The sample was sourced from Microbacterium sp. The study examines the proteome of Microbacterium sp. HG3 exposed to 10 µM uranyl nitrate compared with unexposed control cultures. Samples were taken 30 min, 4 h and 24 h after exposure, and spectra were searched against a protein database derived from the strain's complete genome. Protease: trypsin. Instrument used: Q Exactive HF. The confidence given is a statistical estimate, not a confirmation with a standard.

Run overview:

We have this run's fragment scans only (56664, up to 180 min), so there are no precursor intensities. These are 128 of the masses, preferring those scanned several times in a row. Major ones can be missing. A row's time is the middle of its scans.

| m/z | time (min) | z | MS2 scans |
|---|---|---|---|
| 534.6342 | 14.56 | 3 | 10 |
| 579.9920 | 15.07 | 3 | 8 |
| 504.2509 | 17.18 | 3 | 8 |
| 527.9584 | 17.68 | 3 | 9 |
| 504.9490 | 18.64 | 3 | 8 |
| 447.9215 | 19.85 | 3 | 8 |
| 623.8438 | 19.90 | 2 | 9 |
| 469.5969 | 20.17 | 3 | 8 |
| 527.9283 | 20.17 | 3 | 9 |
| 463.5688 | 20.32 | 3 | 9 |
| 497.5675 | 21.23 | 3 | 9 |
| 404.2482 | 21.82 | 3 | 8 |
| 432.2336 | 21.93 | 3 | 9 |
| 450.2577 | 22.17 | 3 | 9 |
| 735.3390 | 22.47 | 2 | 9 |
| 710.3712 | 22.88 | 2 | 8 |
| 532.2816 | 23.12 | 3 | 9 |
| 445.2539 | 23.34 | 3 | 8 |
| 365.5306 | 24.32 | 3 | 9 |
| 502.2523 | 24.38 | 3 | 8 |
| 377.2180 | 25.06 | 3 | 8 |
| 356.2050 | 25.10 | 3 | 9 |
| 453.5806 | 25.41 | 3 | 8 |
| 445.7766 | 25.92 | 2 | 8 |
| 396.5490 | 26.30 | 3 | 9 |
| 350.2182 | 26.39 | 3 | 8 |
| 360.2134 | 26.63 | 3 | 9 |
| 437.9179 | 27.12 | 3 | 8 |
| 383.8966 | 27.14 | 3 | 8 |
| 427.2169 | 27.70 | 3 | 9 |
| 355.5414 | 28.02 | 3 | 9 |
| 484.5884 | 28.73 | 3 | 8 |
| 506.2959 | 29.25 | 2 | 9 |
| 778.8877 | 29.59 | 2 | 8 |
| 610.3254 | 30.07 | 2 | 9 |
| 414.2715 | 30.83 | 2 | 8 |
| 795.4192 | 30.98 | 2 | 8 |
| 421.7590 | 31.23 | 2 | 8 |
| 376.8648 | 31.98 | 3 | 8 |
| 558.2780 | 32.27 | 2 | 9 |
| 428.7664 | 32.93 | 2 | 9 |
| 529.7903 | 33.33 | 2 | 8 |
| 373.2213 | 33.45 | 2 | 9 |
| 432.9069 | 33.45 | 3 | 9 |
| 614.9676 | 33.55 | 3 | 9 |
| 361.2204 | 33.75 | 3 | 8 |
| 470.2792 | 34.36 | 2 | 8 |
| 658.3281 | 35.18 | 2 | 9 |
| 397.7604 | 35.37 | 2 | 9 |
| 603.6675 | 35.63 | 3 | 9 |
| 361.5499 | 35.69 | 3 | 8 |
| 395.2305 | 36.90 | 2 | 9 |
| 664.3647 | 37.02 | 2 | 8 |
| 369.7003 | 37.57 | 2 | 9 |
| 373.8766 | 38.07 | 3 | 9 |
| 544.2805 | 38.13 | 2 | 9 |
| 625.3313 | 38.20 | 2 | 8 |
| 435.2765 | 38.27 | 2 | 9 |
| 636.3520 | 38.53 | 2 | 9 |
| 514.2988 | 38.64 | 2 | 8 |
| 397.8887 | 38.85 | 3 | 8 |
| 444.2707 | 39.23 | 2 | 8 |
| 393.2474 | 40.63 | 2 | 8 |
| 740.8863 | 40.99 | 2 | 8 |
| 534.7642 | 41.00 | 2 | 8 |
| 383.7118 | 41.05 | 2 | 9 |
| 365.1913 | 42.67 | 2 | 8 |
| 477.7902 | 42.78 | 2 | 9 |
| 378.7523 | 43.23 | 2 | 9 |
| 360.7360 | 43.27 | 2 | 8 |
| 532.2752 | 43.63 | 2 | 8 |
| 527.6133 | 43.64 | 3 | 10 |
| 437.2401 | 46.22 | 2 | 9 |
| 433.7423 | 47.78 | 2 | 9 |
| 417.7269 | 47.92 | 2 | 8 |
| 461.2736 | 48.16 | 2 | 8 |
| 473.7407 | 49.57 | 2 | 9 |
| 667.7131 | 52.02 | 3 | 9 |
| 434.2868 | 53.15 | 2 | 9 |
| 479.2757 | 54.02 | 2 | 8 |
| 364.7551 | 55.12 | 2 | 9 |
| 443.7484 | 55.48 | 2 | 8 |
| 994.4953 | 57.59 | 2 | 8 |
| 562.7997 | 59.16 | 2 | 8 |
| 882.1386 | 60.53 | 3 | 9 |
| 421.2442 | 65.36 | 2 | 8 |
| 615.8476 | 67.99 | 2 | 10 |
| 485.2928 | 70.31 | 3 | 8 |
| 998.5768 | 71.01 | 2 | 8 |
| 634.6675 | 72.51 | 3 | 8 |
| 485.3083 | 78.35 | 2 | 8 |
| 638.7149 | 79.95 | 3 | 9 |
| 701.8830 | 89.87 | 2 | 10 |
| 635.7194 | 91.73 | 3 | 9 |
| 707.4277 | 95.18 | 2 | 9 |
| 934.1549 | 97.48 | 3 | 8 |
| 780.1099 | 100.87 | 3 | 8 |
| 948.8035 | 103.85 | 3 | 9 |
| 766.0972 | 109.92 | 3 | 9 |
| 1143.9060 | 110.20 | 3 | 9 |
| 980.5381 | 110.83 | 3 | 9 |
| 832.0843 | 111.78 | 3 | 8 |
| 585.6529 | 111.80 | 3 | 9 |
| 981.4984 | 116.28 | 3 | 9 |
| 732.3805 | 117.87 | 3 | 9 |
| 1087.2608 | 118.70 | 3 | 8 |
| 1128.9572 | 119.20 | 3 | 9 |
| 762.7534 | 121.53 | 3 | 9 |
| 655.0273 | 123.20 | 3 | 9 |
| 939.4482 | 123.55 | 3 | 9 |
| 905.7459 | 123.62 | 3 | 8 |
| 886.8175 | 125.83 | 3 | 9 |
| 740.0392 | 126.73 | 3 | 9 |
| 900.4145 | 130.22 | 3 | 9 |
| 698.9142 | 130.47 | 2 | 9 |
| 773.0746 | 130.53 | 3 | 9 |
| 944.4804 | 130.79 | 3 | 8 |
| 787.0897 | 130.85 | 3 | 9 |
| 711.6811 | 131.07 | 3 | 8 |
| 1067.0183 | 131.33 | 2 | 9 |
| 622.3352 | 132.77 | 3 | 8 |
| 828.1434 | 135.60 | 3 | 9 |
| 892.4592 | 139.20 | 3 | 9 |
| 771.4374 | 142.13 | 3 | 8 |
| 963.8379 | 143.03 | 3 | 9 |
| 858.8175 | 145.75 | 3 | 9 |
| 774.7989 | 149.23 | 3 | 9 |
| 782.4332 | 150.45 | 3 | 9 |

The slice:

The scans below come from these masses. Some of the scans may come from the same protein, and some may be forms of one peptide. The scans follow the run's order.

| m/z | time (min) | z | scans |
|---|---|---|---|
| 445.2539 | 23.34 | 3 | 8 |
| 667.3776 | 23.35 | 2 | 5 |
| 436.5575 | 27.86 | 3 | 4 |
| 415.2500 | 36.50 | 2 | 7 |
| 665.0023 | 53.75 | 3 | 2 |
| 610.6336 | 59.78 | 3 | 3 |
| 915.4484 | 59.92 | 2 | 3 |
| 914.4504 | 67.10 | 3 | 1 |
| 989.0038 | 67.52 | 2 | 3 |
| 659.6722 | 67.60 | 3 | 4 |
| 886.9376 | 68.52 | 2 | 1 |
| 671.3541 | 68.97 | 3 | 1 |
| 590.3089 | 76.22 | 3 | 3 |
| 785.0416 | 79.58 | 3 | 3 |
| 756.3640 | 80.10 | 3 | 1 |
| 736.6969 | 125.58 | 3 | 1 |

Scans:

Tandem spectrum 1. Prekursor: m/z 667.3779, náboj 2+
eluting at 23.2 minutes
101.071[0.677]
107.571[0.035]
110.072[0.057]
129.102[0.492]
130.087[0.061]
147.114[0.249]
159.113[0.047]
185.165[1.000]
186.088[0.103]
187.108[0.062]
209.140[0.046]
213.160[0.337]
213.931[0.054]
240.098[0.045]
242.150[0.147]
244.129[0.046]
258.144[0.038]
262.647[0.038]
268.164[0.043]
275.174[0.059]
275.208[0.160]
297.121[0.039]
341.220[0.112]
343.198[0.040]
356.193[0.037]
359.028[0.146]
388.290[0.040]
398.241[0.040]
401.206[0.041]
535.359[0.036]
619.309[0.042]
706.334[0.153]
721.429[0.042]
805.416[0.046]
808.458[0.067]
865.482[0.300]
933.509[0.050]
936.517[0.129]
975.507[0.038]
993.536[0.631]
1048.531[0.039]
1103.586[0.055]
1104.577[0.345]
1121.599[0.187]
Peaks accounted for: 147.11 = y1 +K, 275.21 = y2 +K, 388.29 = y3 +L, 535.36 = y4 +F, 721.43 = y6 +GE, 808.46 = y7 +S, 865.48 = y8 +G, 936.52 = y9 +A, 993.54 = y10 +G, 1121.60 = y11 +Q, 213.16 = b2 +VI, 341.22 = b3 +Q, 398.24 = b4 +G, 129.10 = y1-H2O, 130.09 = y1-NH3, 1103.59 = y11-H2O, 1104.58 = y11-NH3, 185.17 = a2, 186.09 = QG internal, 242.15 = IQ internal, 101.07 = imm Q
Top hit: VIQGAGSGEFLKK [0.99]
Source protein: Multifunctional oxoglutarate decarboxylase/oxoglutarate dehydrogenase thiamine pyrophosphate-binding subunit/dihydrolipoyllysine-residue succinyltransferase subunit (NMQ05_11185, A0ACD4B2P6, Microbacterium maritypicum)

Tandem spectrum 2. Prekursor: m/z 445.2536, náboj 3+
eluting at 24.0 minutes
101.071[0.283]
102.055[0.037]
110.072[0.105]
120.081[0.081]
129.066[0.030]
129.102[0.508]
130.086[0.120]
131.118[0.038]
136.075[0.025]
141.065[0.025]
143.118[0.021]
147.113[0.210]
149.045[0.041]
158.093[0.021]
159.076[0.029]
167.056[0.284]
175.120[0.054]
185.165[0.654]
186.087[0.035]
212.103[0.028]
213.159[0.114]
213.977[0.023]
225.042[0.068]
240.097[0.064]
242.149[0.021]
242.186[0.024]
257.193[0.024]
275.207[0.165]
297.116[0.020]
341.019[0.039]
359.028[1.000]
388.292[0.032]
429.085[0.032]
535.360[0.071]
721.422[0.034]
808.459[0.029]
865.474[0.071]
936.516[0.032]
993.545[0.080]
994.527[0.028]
The same neutral mass as scan 1, in a different charge state. Shared peaks include scan 1's y2, y3, y4, y6, y7, y8, y9 and y10.
Peaks accounted for: 147.11 = y1 +K, 275.21 = y2 +K, 388.29 = y3 +L, 535.36 = y4 +F, 721.42 = y6 +GE, 808.46 = y7 +S, 865.47 = y8 +G, 936.52 = y9 +A, 993.55 = y10 +G, 213.16 = b2 +VI, 129.10 = y1-H2O, 130.09 = y1-NH3, 185.17 = a2, 186.09 = GAG internal, 101.07 = imm Q, 102.06 = imm E, 120.08 = imm F
Top hit: VIQGAGSGEFLKK [0.99]
Source protein: Multifunctional oxoglutarate decarboxylase/oxoglutarate dehydrogenase thiamine pyrophosphate-binding subunit/dihydrolipoyllysine-residue succinyltransferase subunit (NMQ05_11185, A0ACD4B2P6, Microbacterium maritypicum)

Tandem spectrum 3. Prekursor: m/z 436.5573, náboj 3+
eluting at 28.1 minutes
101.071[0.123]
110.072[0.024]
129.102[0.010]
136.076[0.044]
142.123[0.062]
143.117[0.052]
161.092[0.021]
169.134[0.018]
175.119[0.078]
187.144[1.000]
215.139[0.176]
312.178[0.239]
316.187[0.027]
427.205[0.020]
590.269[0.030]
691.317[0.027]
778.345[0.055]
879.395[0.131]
Peaks accounted for: 175.12 = y1 +R, 312.18 = y2 +H, 427.21 = y3 +D, 590.27 = y4 +Y, 691.32 = y5 +T, 778.35 = y6 +S, 879.40 = y7 +T, 215.14 = b2 +TI, 316.19 = b3 +T, 187.14 = a2, 110.07 = imm H, 136.08 = imm Y
Top hit: TITLTSTYDHR [0.99]
Source protein: Multifunctional oxoglutarate decarboxylase/oxoglutarate dehydrogenase thiamine pyrophosphate-binding subunit/dihydrolipoyllysine-residue succinyltransferase subunit (NMQ05_11185, A0ACD4B2P6, Microbacterium maritypicum)

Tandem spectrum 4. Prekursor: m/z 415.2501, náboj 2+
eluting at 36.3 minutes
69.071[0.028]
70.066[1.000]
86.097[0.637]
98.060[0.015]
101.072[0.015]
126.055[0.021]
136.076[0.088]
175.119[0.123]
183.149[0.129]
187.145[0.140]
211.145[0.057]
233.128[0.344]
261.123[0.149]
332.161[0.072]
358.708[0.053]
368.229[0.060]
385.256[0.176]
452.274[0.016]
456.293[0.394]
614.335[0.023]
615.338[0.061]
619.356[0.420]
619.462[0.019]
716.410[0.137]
Peaks accounted for: 175.12 = y1 +R, 385.26 = y3 +PI, 456.29 = y4 +A, 619.36 = y5 +Y, 716.41 = y6 +P, 358.71 = y6++, 211.15 = b2 +IP, 368.23 = y3-NH3, 183.15 = a2, 233.13 = PY-CO internal, 261.12 = PY internal, 332.16 = PYA internal, 70.07 = imm P, 86.10 = imm L/I, 136.08 = imm Y
Top hit: IPYAPIR [0.99]
Source protein: Multifunctional oxoglutarate decarboxylase/oxoglutarate dehydrogenase thiamine pyrophosphate-binding subunit/dihydrolipoyllysine-residue succinyltransferase subunit (NMQ05_11185, A0ACD4B2P6, Microbacterium maritypicum)

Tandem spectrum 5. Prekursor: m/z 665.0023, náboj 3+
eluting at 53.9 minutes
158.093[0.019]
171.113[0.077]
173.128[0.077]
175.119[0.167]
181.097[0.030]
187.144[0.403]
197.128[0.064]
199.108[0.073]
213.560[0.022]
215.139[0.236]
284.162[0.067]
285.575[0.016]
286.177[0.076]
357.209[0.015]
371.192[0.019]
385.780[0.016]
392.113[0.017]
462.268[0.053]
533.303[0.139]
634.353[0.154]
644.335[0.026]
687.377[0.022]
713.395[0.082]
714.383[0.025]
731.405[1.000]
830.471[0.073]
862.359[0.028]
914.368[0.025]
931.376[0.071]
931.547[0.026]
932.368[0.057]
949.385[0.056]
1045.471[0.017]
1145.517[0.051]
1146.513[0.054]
Peaks accounted for: 175.12 = y1 +R, 462.27 = y4 +TSV, 533.30 = y5 +A, 634.35 = y6 +T, 731.41 = y7 +P, 830.47 = y8 +V, 215.14 = b2 +TL, 286.18 = b3 +A, 357.21 = b4 +A, 862.36 = b8, 949.39 = b9 +S, 158.09 = y1-NH3, 713.40 = y7-H2O, 714.38 = y7-NH3, 197.13 = b2-H2O, 931.38 = b9-H2O, 932.37 = b9-NH3, 1145.52 = b11-H2O, 187.14 = a2, 171.11 = PT-CO internal, 181.10 = PT-H2O internal, 199.11 = PT internal, 371.19 = PTAT internal, 392.11 = M[+15.9949]DE internal, 1146.51 = b11-H2O isotope
Top hit: TLAANM[+15.9949]DESLTVPTATSVR [0.99]
Source protein: Multifunctional oxoglutarate decarboxylase/oxoglutarate dehydrogenase thiamine pyrophosphate-binding subunit/dihydrolipoyllysine-residue succinyltransferase subunit (NMQ05_11185, A0ACD4B2P6, Microbacterium maritypicum)

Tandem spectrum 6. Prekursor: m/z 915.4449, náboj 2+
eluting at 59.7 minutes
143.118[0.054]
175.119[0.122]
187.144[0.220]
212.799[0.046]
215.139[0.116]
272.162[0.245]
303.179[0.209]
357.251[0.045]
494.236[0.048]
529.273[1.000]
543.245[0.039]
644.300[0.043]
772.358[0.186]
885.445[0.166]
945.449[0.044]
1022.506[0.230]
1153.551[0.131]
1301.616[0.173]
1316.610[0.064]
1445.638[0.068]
Peaks accounted for: 175.12 = y1 +R, 303.18 = y2 +Q, 529.27 = y4 +PE, 644.30 = y5 +D, 772.36 = y6 +Q, 885.45 = y7 +I, 1022.51 = y8 +H, 1153.55 = y9 +M, 1316.61 = y10 +Y, 1445.64 = y11 +E, 215.14 = b2 +TL, 272.16 = b3 +G, 945.45 = b8, 1301.62 = b11 +IQD, 187.14 = a2, 494.24 = HIQD internal
Top hit: TLGIEYMHIQDPEQR [0.99]
Source protein: Multifunctional oxoglutarate decarboxylase/oxoglutarate dehydrogenase thiamine pyrophosphate-binding subunit/dihydrolipoyllysine-residue succinyltransferase subunit (NMQ05_11185, A0ACD4B2P6, Microbacterium maritypicum)

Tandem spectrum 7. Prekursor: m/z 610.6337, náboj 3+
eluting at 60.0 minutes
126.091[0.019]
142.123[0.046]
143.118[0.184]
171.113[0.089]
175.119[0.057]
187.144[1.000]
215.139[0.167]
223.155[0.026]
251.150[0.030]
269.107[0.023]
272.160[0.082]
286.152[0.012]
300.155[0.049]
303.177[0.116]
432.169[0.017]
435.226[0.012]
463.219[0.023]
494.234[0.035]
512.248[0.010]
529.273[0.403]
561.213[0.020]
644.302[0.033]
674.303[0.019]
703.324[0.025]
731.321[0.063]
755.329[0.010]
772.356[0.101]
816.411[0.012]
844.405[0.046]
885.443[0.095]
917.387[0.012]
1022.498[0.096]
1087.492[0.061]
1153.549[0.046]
The same neutral mass as scan 6, in a different charge state and at about the same time. Shared peaks include scan 6's y1, y2, y4, y5, y6, y7, y8 and y9.
Peaks accounted for: 175.12 = y1 +R, 303.18 = y2 +Q, 529.27 = y4 +PE, 644.30 = y5 +D, 772.36 = y6 +Q, 885.44 = y7 +I, 1022.50 = y8 +H, 1153.55 = y9 +M, 215.14 = b2 +TL, 272.16 = b3 +G, 286.15 = y2-NH3, 512.25 = y4-NH3, 755.33 = y6-NH3, 187.14 = a2, 143.12 = LG-CO internal, 171.11 = LG internal, 223.16 = HI-CO internal, 251.15 = HI internal, 269.11 = MH internal, 300.16 = GIE internal, 432.17 = YMH internal, 463.22 = GIEY internal, 494.23 = HIQD internal, 561.21 = EYMH internal
Top hit: TLGIEYMHIQDPEQR [0.99]
Source protein: Multifunctional oxoglutarate decarboxylase/oxoglutarate dehydrogenase thiamine pyrophosphate-binding subunit/dihydrolipoyllysine-residue succinyltransferase subunit (NMQ05_11185, A0ACD4B2P6, Microbacterium maritypicum)

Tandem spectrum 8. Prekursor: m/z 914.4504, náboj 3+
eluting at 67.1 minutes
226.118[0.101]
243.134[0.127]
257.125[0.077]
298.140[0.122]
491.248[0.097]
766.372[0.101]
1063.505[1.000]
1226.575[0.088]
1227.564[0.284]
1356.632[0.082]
Peaks accounted for: 491.25 = y5, 766.37 = y7 +FQ, 1063.51 = y10 +PAE, 1226.58 = y11 +Y, 243.13 = LE internal, 257.13 = QGA internal, 298.14 = PAE internal
Top hit: LM[+15.9949]KGQGC[+57.0215]IIGAGALEYPAEFQGASEK [0.60]; or anything else [0.40]
Source protein: Multifunctional oxoglutarate decarboxylase/oxoglutarate dehydrogenase thiamine pyrophosphate-binding subunit/dihydrolipoyllysine-residue succinyltransferase subunit (NMQ05_11185, A0ACD4B2P6, Microbacterium maritypicum), if the peptide is right

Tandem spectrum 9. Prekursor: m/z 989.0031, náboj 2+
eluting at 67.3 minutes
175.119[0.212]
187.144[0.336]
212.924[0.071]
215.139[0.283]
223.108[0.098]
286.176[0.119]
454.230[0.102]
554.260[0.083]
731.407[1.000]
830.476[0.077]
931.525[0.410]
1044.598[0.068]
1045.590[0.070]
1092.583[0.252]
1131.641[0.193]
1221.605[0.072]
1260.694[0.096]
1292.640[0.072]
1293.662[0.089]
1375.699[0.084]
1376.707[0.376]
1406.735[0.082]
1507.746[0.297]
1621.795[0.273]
Against scan 5, this peptide measures about 15.99 Da lighter. Shared peaks include that scan's b2, b3, y1, y7 and y8.
Peaks accounted for: 175.12 = y1 +R, 731.41 = y7, 830.48 = y8 +V, 931.53 = y9 +T, 1044.60 = y10 +L, 1131.64 = y11 +S, 1260.69 = y12 +E, 1375.70 = y13 +D, 215.14 = b2 +TL, 286.18 = b3 +A, 454.23 = b5-NH3, 187.14 = a2
Top hit: TLAANMDESLTVPTATSVR [0.99]
Source protein: Multifunctional oxoglutarate decarboxylase/oxoglutarate dehydrogenase thiamine pyrophosphate-binding subunit/dihydrolipoyllysine-residue succinyltransferase subunit (NMQ05_11185, A0ACD4B2P6, Microbacterium maritypicum)

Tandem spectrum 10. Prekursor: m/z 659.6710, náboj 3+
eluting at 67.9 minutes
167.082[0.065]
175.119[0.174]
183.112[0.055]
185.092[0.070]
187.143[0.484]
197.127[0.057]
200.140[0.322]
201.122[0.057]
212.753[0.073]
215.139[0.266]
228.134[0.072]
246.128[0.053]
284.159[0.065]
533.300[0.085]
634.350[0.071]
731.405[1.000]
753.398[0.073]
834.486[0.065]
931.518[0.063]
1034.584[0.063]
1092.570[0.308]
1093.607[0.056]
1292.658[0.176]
Same neutral mass as scan 9, at another charge. Recurring here: scan 9's b2, y1, y7 and y9.
Peaks accounted for: 175.12 = y1 +R, 533.30 = y5, 634.35 = y6 +T, 731.41 = y7 +P, 931.52 = y9 +TV, 215.14 = b2 +TL, 197.13 = b2-H2O, 187.14 = a2, 183.11 = SL-H2O internal, 201.12 = SL internal
Top hit: TLAANMDESLTVPTATSVR [0.90]
Source protein: Multifunctional oxoglutarate decarboxylase/oxoglutarate dehydrogenase thiamine pyrophosphate-binding subunit/dihydrolipoyllysine-residue succinyltransferase subunit (NMQ05_11185, A0ACD4B2P6, Microbacterium maritypicum)

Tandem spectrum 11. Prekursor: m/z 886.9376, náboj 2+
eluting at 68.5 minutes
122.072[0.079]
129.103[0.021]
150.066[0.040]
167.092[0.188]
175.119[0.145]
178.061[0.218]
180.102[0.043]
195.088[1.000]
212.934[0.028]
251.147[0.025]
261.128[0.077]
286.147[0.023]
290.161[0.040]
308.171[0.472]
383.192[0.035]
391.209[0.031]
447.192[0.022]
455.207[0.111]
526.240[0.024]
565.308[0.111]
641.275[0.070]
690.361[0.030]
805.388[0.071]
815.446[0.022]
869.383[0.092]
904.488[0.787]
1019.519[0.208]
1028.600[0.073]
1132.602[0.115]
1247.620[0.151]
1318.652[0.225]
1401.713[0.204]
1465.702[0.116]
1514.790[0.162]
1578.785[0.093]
Peaks accounted for: 175.12 = y1 +R, 565.31 = y4 +YVQ, 904.49 = y7 +PLE, 1019.52 = y8 +D, 1132.60 = y9 +I, 1247.62 = y10 +D, 1318.65 = y11 +A, 1465.70 = y12 +M[+15.9949], 1578.79 = y13 +L, 195.09 = b2 +GH, 308.17 = b3 +L, 455.21 = b4 +M[+15.9949], 526.24 = b5 +A, 641.28 = b6 +D, 869.38 = b8 +ID, 286.15 = y2-NH3, 1514.79 = y13-CH4SO, 290.16 = b3-H2O, 391.21 = b4-CH4SO, 690.36 = b7-CH4SO, 805.39 = b8-CH4SO, 167.09 = a2, 261.13 = LM[+15.9949] internal, 447.19 = LM[+15.9949]AD internal
Top hit: GHLM[+15.9949]ADIDPLEYVQR [0.99]
Source protein: Multifunctional oxoglutarate decarboxylase/oxoglutarate dehydrogenase thiamine pyrophosphate-binding subunit/dihydrolipoyllysine-residue succinyltransferase subunit (NMQ05_11185, A0ACD4B2P6, Microbacterium maritypicum)

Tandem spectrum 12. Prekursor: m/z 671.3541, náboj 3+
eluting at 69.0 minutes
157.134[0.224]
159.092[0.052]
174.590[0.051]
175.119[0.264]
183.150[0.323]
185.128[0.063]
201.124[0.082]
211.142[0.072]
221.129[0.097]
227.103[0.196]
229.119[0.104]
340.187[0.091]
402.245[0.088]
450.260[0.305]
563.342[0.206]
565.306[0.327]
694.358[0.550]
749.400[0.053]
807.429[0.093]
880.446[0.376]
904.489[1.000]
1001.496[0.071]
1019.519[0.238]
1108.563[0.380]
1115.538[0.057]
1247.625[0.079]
Compared with scan 11, the neutral mass is about 239.18 Da heavier. Recurring here: scan 11's y1, y4, y7, y8 and y10. Shifted by that mass: that scan's b6 to 880.45 (b8 here), b8 to 1108.56 (b10 here).
Peaks accounted for: 175.12 = y1 +R, 402.25 = y3 +VQ, 565.31 = y4 +Y, 694.36 = y5 +E, 807.43 = y6 +L, 904.49 = y7 +P, 1019.52 = y8 +D, 1247.63 = y10 +DI, 450.26 = b4, 563.34 = b5 +L, 880.45 = b8 +MAD, 1108.56 = b10 +ID, 1001.50 = y8-H2O, 183.15 = PL-CO internal, 201.12 = DI-CO internal, 211.14 = PL internal, 229.12 = DI internal, 340.19 = PLE internal
Top hit: VRGHLMADIDPLEYVQR [0.99]
Source protein: Multifunctional oxoglutarate decarboxylase/oxoglutarate dehydrogenase thiamine pyrophosphate-binding subunit/dihydrolipoyllysine-residue succinyltransferase subunit (NMQ05_11185, A0ACD4B2P6, Microbacterium maritypicum)

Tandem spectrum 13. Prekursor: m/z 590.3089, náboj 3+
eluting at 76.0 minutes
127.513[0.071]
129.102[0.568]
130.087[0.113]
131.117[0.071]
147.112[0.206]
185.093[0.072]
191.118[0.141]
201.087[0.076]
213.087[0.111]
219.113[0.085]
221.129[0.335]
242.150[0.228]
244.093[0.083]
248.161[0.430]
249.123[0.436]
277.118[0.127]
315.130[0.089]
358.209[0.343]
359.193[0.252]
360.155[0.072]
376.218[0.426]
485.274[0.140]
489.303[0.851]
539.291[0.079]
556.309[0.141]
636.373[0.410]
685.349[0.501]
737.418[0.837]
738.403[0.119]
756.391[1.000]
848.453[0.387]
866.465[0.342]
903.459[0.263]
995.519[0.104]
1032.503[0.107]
Peaks accounted for: 147.11 = y1 +K, 248.16 = y2 +T, 376.22 = y3 +Q, 489.30 = y4 +L, 636.37 = y5 +F, 737.42 = y6 +T, 866.47 = y7 +E, 485.27 = b4, 556.31 = b5 +A, 685.35 = b6 +E, 756.39 = b7 +A, 903.46 = b8 +F, 1032.50 = b9 +E, 129.10 = y1-H2O, 130.09 = y1-NH3, 358.21 = y3-H2O, 359.19 = y3-NH3, 848.45 = y7-H2O, 995.52 = y8-H2O, 191.12 = AF-CO internal, 201.09 = EA internal, 219.11 = AF internal, 221.13 = TF-CO internal, 242.15 = LQ internal, 244.09 = NE internal, 249.12 = TF internal, 277.12 = FE internal, 315.13 = NEA internal
Top hit: KLNEAEAFETFLQTK [0.99]
Source protein: Multifunctional oxoglutarate decarboxylase/oxoglutarate dehydrogenase thiamine pyrophosphate-binding subunit/dihydrolipoyllysine-residue succinyltransferase subunit (NMQ05_11185, A0ACD4B2P6, Microbacterium maritypicum)

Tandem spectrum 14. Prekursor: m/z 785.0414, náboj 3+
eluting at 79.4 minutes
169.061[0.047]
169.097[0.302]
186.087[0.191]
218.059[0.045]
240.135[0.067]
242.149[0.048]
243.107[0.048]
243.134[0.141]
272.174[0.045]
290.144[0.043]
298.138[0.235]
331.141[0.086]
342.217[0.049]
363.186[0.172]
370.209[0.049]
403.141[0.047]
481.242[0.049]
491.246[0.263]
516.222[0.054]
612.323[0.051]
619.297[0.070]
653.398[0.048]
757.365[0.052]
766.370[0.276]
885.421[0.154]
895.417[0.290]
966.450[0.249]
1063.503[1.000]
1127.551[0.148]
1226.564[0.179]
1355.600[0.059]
Peaks accounted for: 363.19 = y3 +SEK, 491.25 = y5 +GA, 619.30 = y6 +Q, 766.37 = y7 +F, 895.42 = y8 +E, 966.45 = y9 +A, 1063.50 = y10 +P, 1226.56 = y11 +Y, 1355.60 = y12 +E, 186.09 = b2 +GQ, 243.11 = b3 +G, 403.14 = b4 +C[+57.0215], 516.22 = b5 +I, 757.37 = b8 +IGA, 885.42 = b10 +GA, 1127.55 = b12 +LE, 169.06 = b2-NH3, 169.10 = PA internal, 218.06 = GC[+57.0215] internal, 242.15 = IGA internal, 243.13 = LE internal, 298.14 = PAE internal, 331.14 = GC[+57.0215]I internal
Top hit: GQGC[+57.0215]IIGAGALEYPAEFQGASEK [0.99]
Source protein: Multifunctional oxoglutarate decarboxylase/oxoglutarate dehydrogenase thiamine pyrophosphate-binding subunit/dihydrolipoyllysine-residue succinyltransferase subunit (NMQ05_11185, A0ACD4B2P6, Microbacterium maritypicum)

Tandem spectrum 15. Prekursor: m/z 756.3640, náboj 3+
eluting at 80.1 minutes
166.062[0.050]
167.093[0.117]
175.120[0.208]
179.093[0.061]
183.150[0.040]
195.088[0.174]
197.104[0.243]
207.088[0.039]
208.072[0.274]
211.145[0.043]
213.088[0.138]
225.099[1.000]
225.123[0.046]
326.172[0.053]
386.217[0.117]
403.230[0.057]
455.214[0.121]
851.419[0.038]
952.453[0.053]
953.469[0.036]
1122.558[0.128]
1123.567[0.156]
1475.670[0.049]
Peaks accounted for: 175.12 = y1 +R, 403.23 = y3 +LD, 952.45 = y7, 1122.56 = y9 +GL, 225.10 = b2 +SH, 207.09 = b2-H2O, 197.10 = a2, 167.09 = HG-CO internal, 195.09 = HG internal, 213.09 = PD internal, 326.17 = PDL internal, 455.21 = PDLE internal, 1123.57 = y9 isotope
Top hit: SHPDLEIESHGLTFWDLDR [0.90]
Source protein: Multifunctional oxoglutarate decarboxylase/oxoglutarate dehydrogenase thiamine pyrophosphate-binding subunit/dihydrolipoyllysine-residue succinyltransferase subunit (NMQ05_11185, A0ACD4B2P6, Microbacterium maritypicum)

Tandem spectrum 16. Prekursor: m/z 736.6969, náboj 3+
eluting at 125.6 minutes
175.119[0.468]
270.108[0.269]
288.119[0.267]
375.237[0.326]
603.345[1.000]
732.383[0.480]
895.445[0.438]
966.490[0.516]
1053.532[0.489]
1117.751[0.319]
Peaks accounted for: 175.12 = y1 +R, 375.24 = y3 +VT, 603.35 = y5 +DL, 732.38 = y6 +E, 895.45 = y7 +Y, 966.49 = y8 +A, 1053.53 = y9 +S, 288.12 = b3 +ADT, 270.11 = b3-H2O
Top hit: ADTLTFTEYLSAYEDLVTR [0.90]
Source protein: Multifunctional oxoglutarate decarboxylase/oxoglutarate dehydrogenase thiamine pyrophosphate-binding subunit/dihydrolipoyllysine-residue succinyltransferase subunit (NMQ05_11185, A0ACD4B2P6, Microbacterium maritypicum)

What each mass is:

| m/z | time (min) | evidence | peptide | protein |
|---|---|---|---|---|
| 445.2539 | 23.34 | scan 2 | VIQGAGSGEFLKK | Multifunctional oxoglutarate decarboxylase/oxoglutarate dehydrogenase thiamine pyrophosphate-binding subunit/dihydrolipoyllysine-residue succinyltransferase subunit (A0ACD4B2P6) |
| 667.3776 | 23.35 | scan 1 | VIQGAGSGEFLKK | Multifunctional oxoglutarate decarboxylase/oxoglutarate dehydrogenase thiamine pyrophosphate-binding subunit/dihydrolipoyllysine-residue succinyltransferase subunit (A0ACD4B2P6) |
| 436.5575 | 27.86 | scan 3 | TITLTSTYDHR | Multifunctional oxoglutarate decarboxylase/oxoglutarate dehydrogenase thiamine pyrophosphate-binding subunit/dihydrolipoyllysine-residue succinyltransferase subunit (A0ACD4B2P6) |
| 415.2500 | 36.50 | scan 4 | IPYAPIR | Multifunctional oxoglutarate decarboxylase/oxoglutarate dehydrogenase thiamine pyrophosphate-binding subunit/dihydrolipoyllysine-residue succinyltransferase subunit (A0ACD4B2P6) |
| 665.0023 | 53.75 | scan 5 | TLAANM[+15.9949]DESLTVPTATSVR | Multifunctional oxoglutarate decarboxylase/oxoglutarate dehydrogenase thiamine pyrophosphate-binding subunit/dihydrolipoyllysine-residue succinyltransferase subunit (A0ACD4B2P6) |
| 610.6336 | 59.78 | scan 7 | TLGIEYMHIQDPEQR | Multifunctional oxoglutarate decarboxylase/oxoglutarate dehydrogenase thiamine pyrophosphate-binding subunit/dihydrolipoyllysine-residue succinyltransferase subunit (A0ACD4B2P6) |
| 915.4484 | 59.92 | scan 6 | TLGIEYMHIQDPEQR | Multifunctional oxoglutarate decarboxylase/oxoglutarate dehydrogenase thiamine pyrophosphate-binding subunit/dihydrolipoyllysine-residue succinyltransferase subunit (A0ACD4B2P6) |
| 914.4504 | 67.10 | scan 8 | LM[+15.9949]KGQGC[+57.0215]IIGAGALEYPAEFQGASEK (uncertain) | Multifunctional oxoglutarate decarboxylase/oxoglutarate dehydrogenase thiamine pyrophosphate-binding subunit/dihydrolipoyllysine-residue succinyltransferase subunit (A0ACD4B2P6), if the peptide is right |
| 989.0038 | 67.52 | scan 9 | TLAANMDESLTVPTATSVR | Multifunctional oxoglutarate decarboxylase/oxoglutarate dehydrogenase thiamine pyrophosphate-binding subunit/dihydrolipoyllysine-residue succinyltransferase subunit (A0ACD4B2P6) |
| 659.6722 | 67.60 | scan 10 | TLAANMDESLTVPTATSVR | Multifunctional oxoglutarate decarboxylase/oxoglutarate dehydrogenase thiamine pyrophosphate-binding subunit/dihydrolipoyllysine-residue succinyltransferase subunit (A0ACD4B2P6) |
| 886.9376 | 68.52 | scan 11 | GHLM[+15.9949]ADIDPLEYVQR | Multifunctional oxoglutarate decarboxylase/oxoglutarate dehydrogenase thiamine pyrophosphate-binding subunit/dihydrolipoyllysine-residue succinyltransferase subunit (A0ACD4B2P6) |
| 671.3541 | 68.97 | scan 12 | VRGHLMADIDPLEYVQR | Multifunctional oxoglutarate decarboxylase/oxoglutarate dehydrogenase thiamine pyrophosphate-binding subunit/dihydrolipoyllysine-residue succinyltransferase subunit (A0ACD4B2P6) |
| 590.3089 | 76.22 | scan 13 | KLNEAEAFETFLQTK | Multifunctional oxoglutarate decarboxylase/oxoglutarate dehydrogenase thiamine pyrophosphate-binding subunit/dihydrolipoyllysine-residue succinyltransferase subunit (A0ACD4B2P6) |
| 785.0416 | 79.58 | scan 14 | GQGC[+57.0215]IIGAGALEYPAEFQGASEK | Multifunctional oxoglutarate decarboxylase/oxoglutarate dehydrogenase thiamine pyrophosphate-binding subunit/dihydrolipoyllysine-residue succinyltransferase subunit (A0ACD4B2P6) |
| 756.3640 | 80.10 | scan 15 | SHPDLEIESHGLTFWDLDR | Multifunctional oxoglutarate decarboxylase/oxoglutarate dehydrogenase thiamine pyrophosphate-binding subunit/dihydrolipoyllysine-residue succinyltransferase subunit (A0ACD4B2P6) |
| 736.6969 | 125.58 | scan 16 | ADTLTFTEYLSAYEDLVTR | Multifunctional oxoglutarate decarboxylase/oxoglutarate dehydrogenase thiamine pyrophosphate-binding subunit/dihydrolipoyllysine-residue succinyltransferase subunit (A0ACD4B2P6) |

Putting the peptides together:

- Scans 1, 2, 3, 4, 5, 6, 7, 9, 10, 11, 12, 13, 14, 15 and 16: 11 peptides of Multifunctional oxoglutarate decarboxylase/oxoglutarate dehydrogenase thiamine pyrophosphate-binding subunit/dihydrolipoyllysine-residue succinyltransferase subunit (NMQ05_11185, A0ACD4B2P6, Microbacterium maritypicum). These scans cover residues 128-146, 236-254, 290-312, 322-345, 366-372, 400-435, 464-478 and 503-517 of its 1228 residues. Scan 8 may belong here too.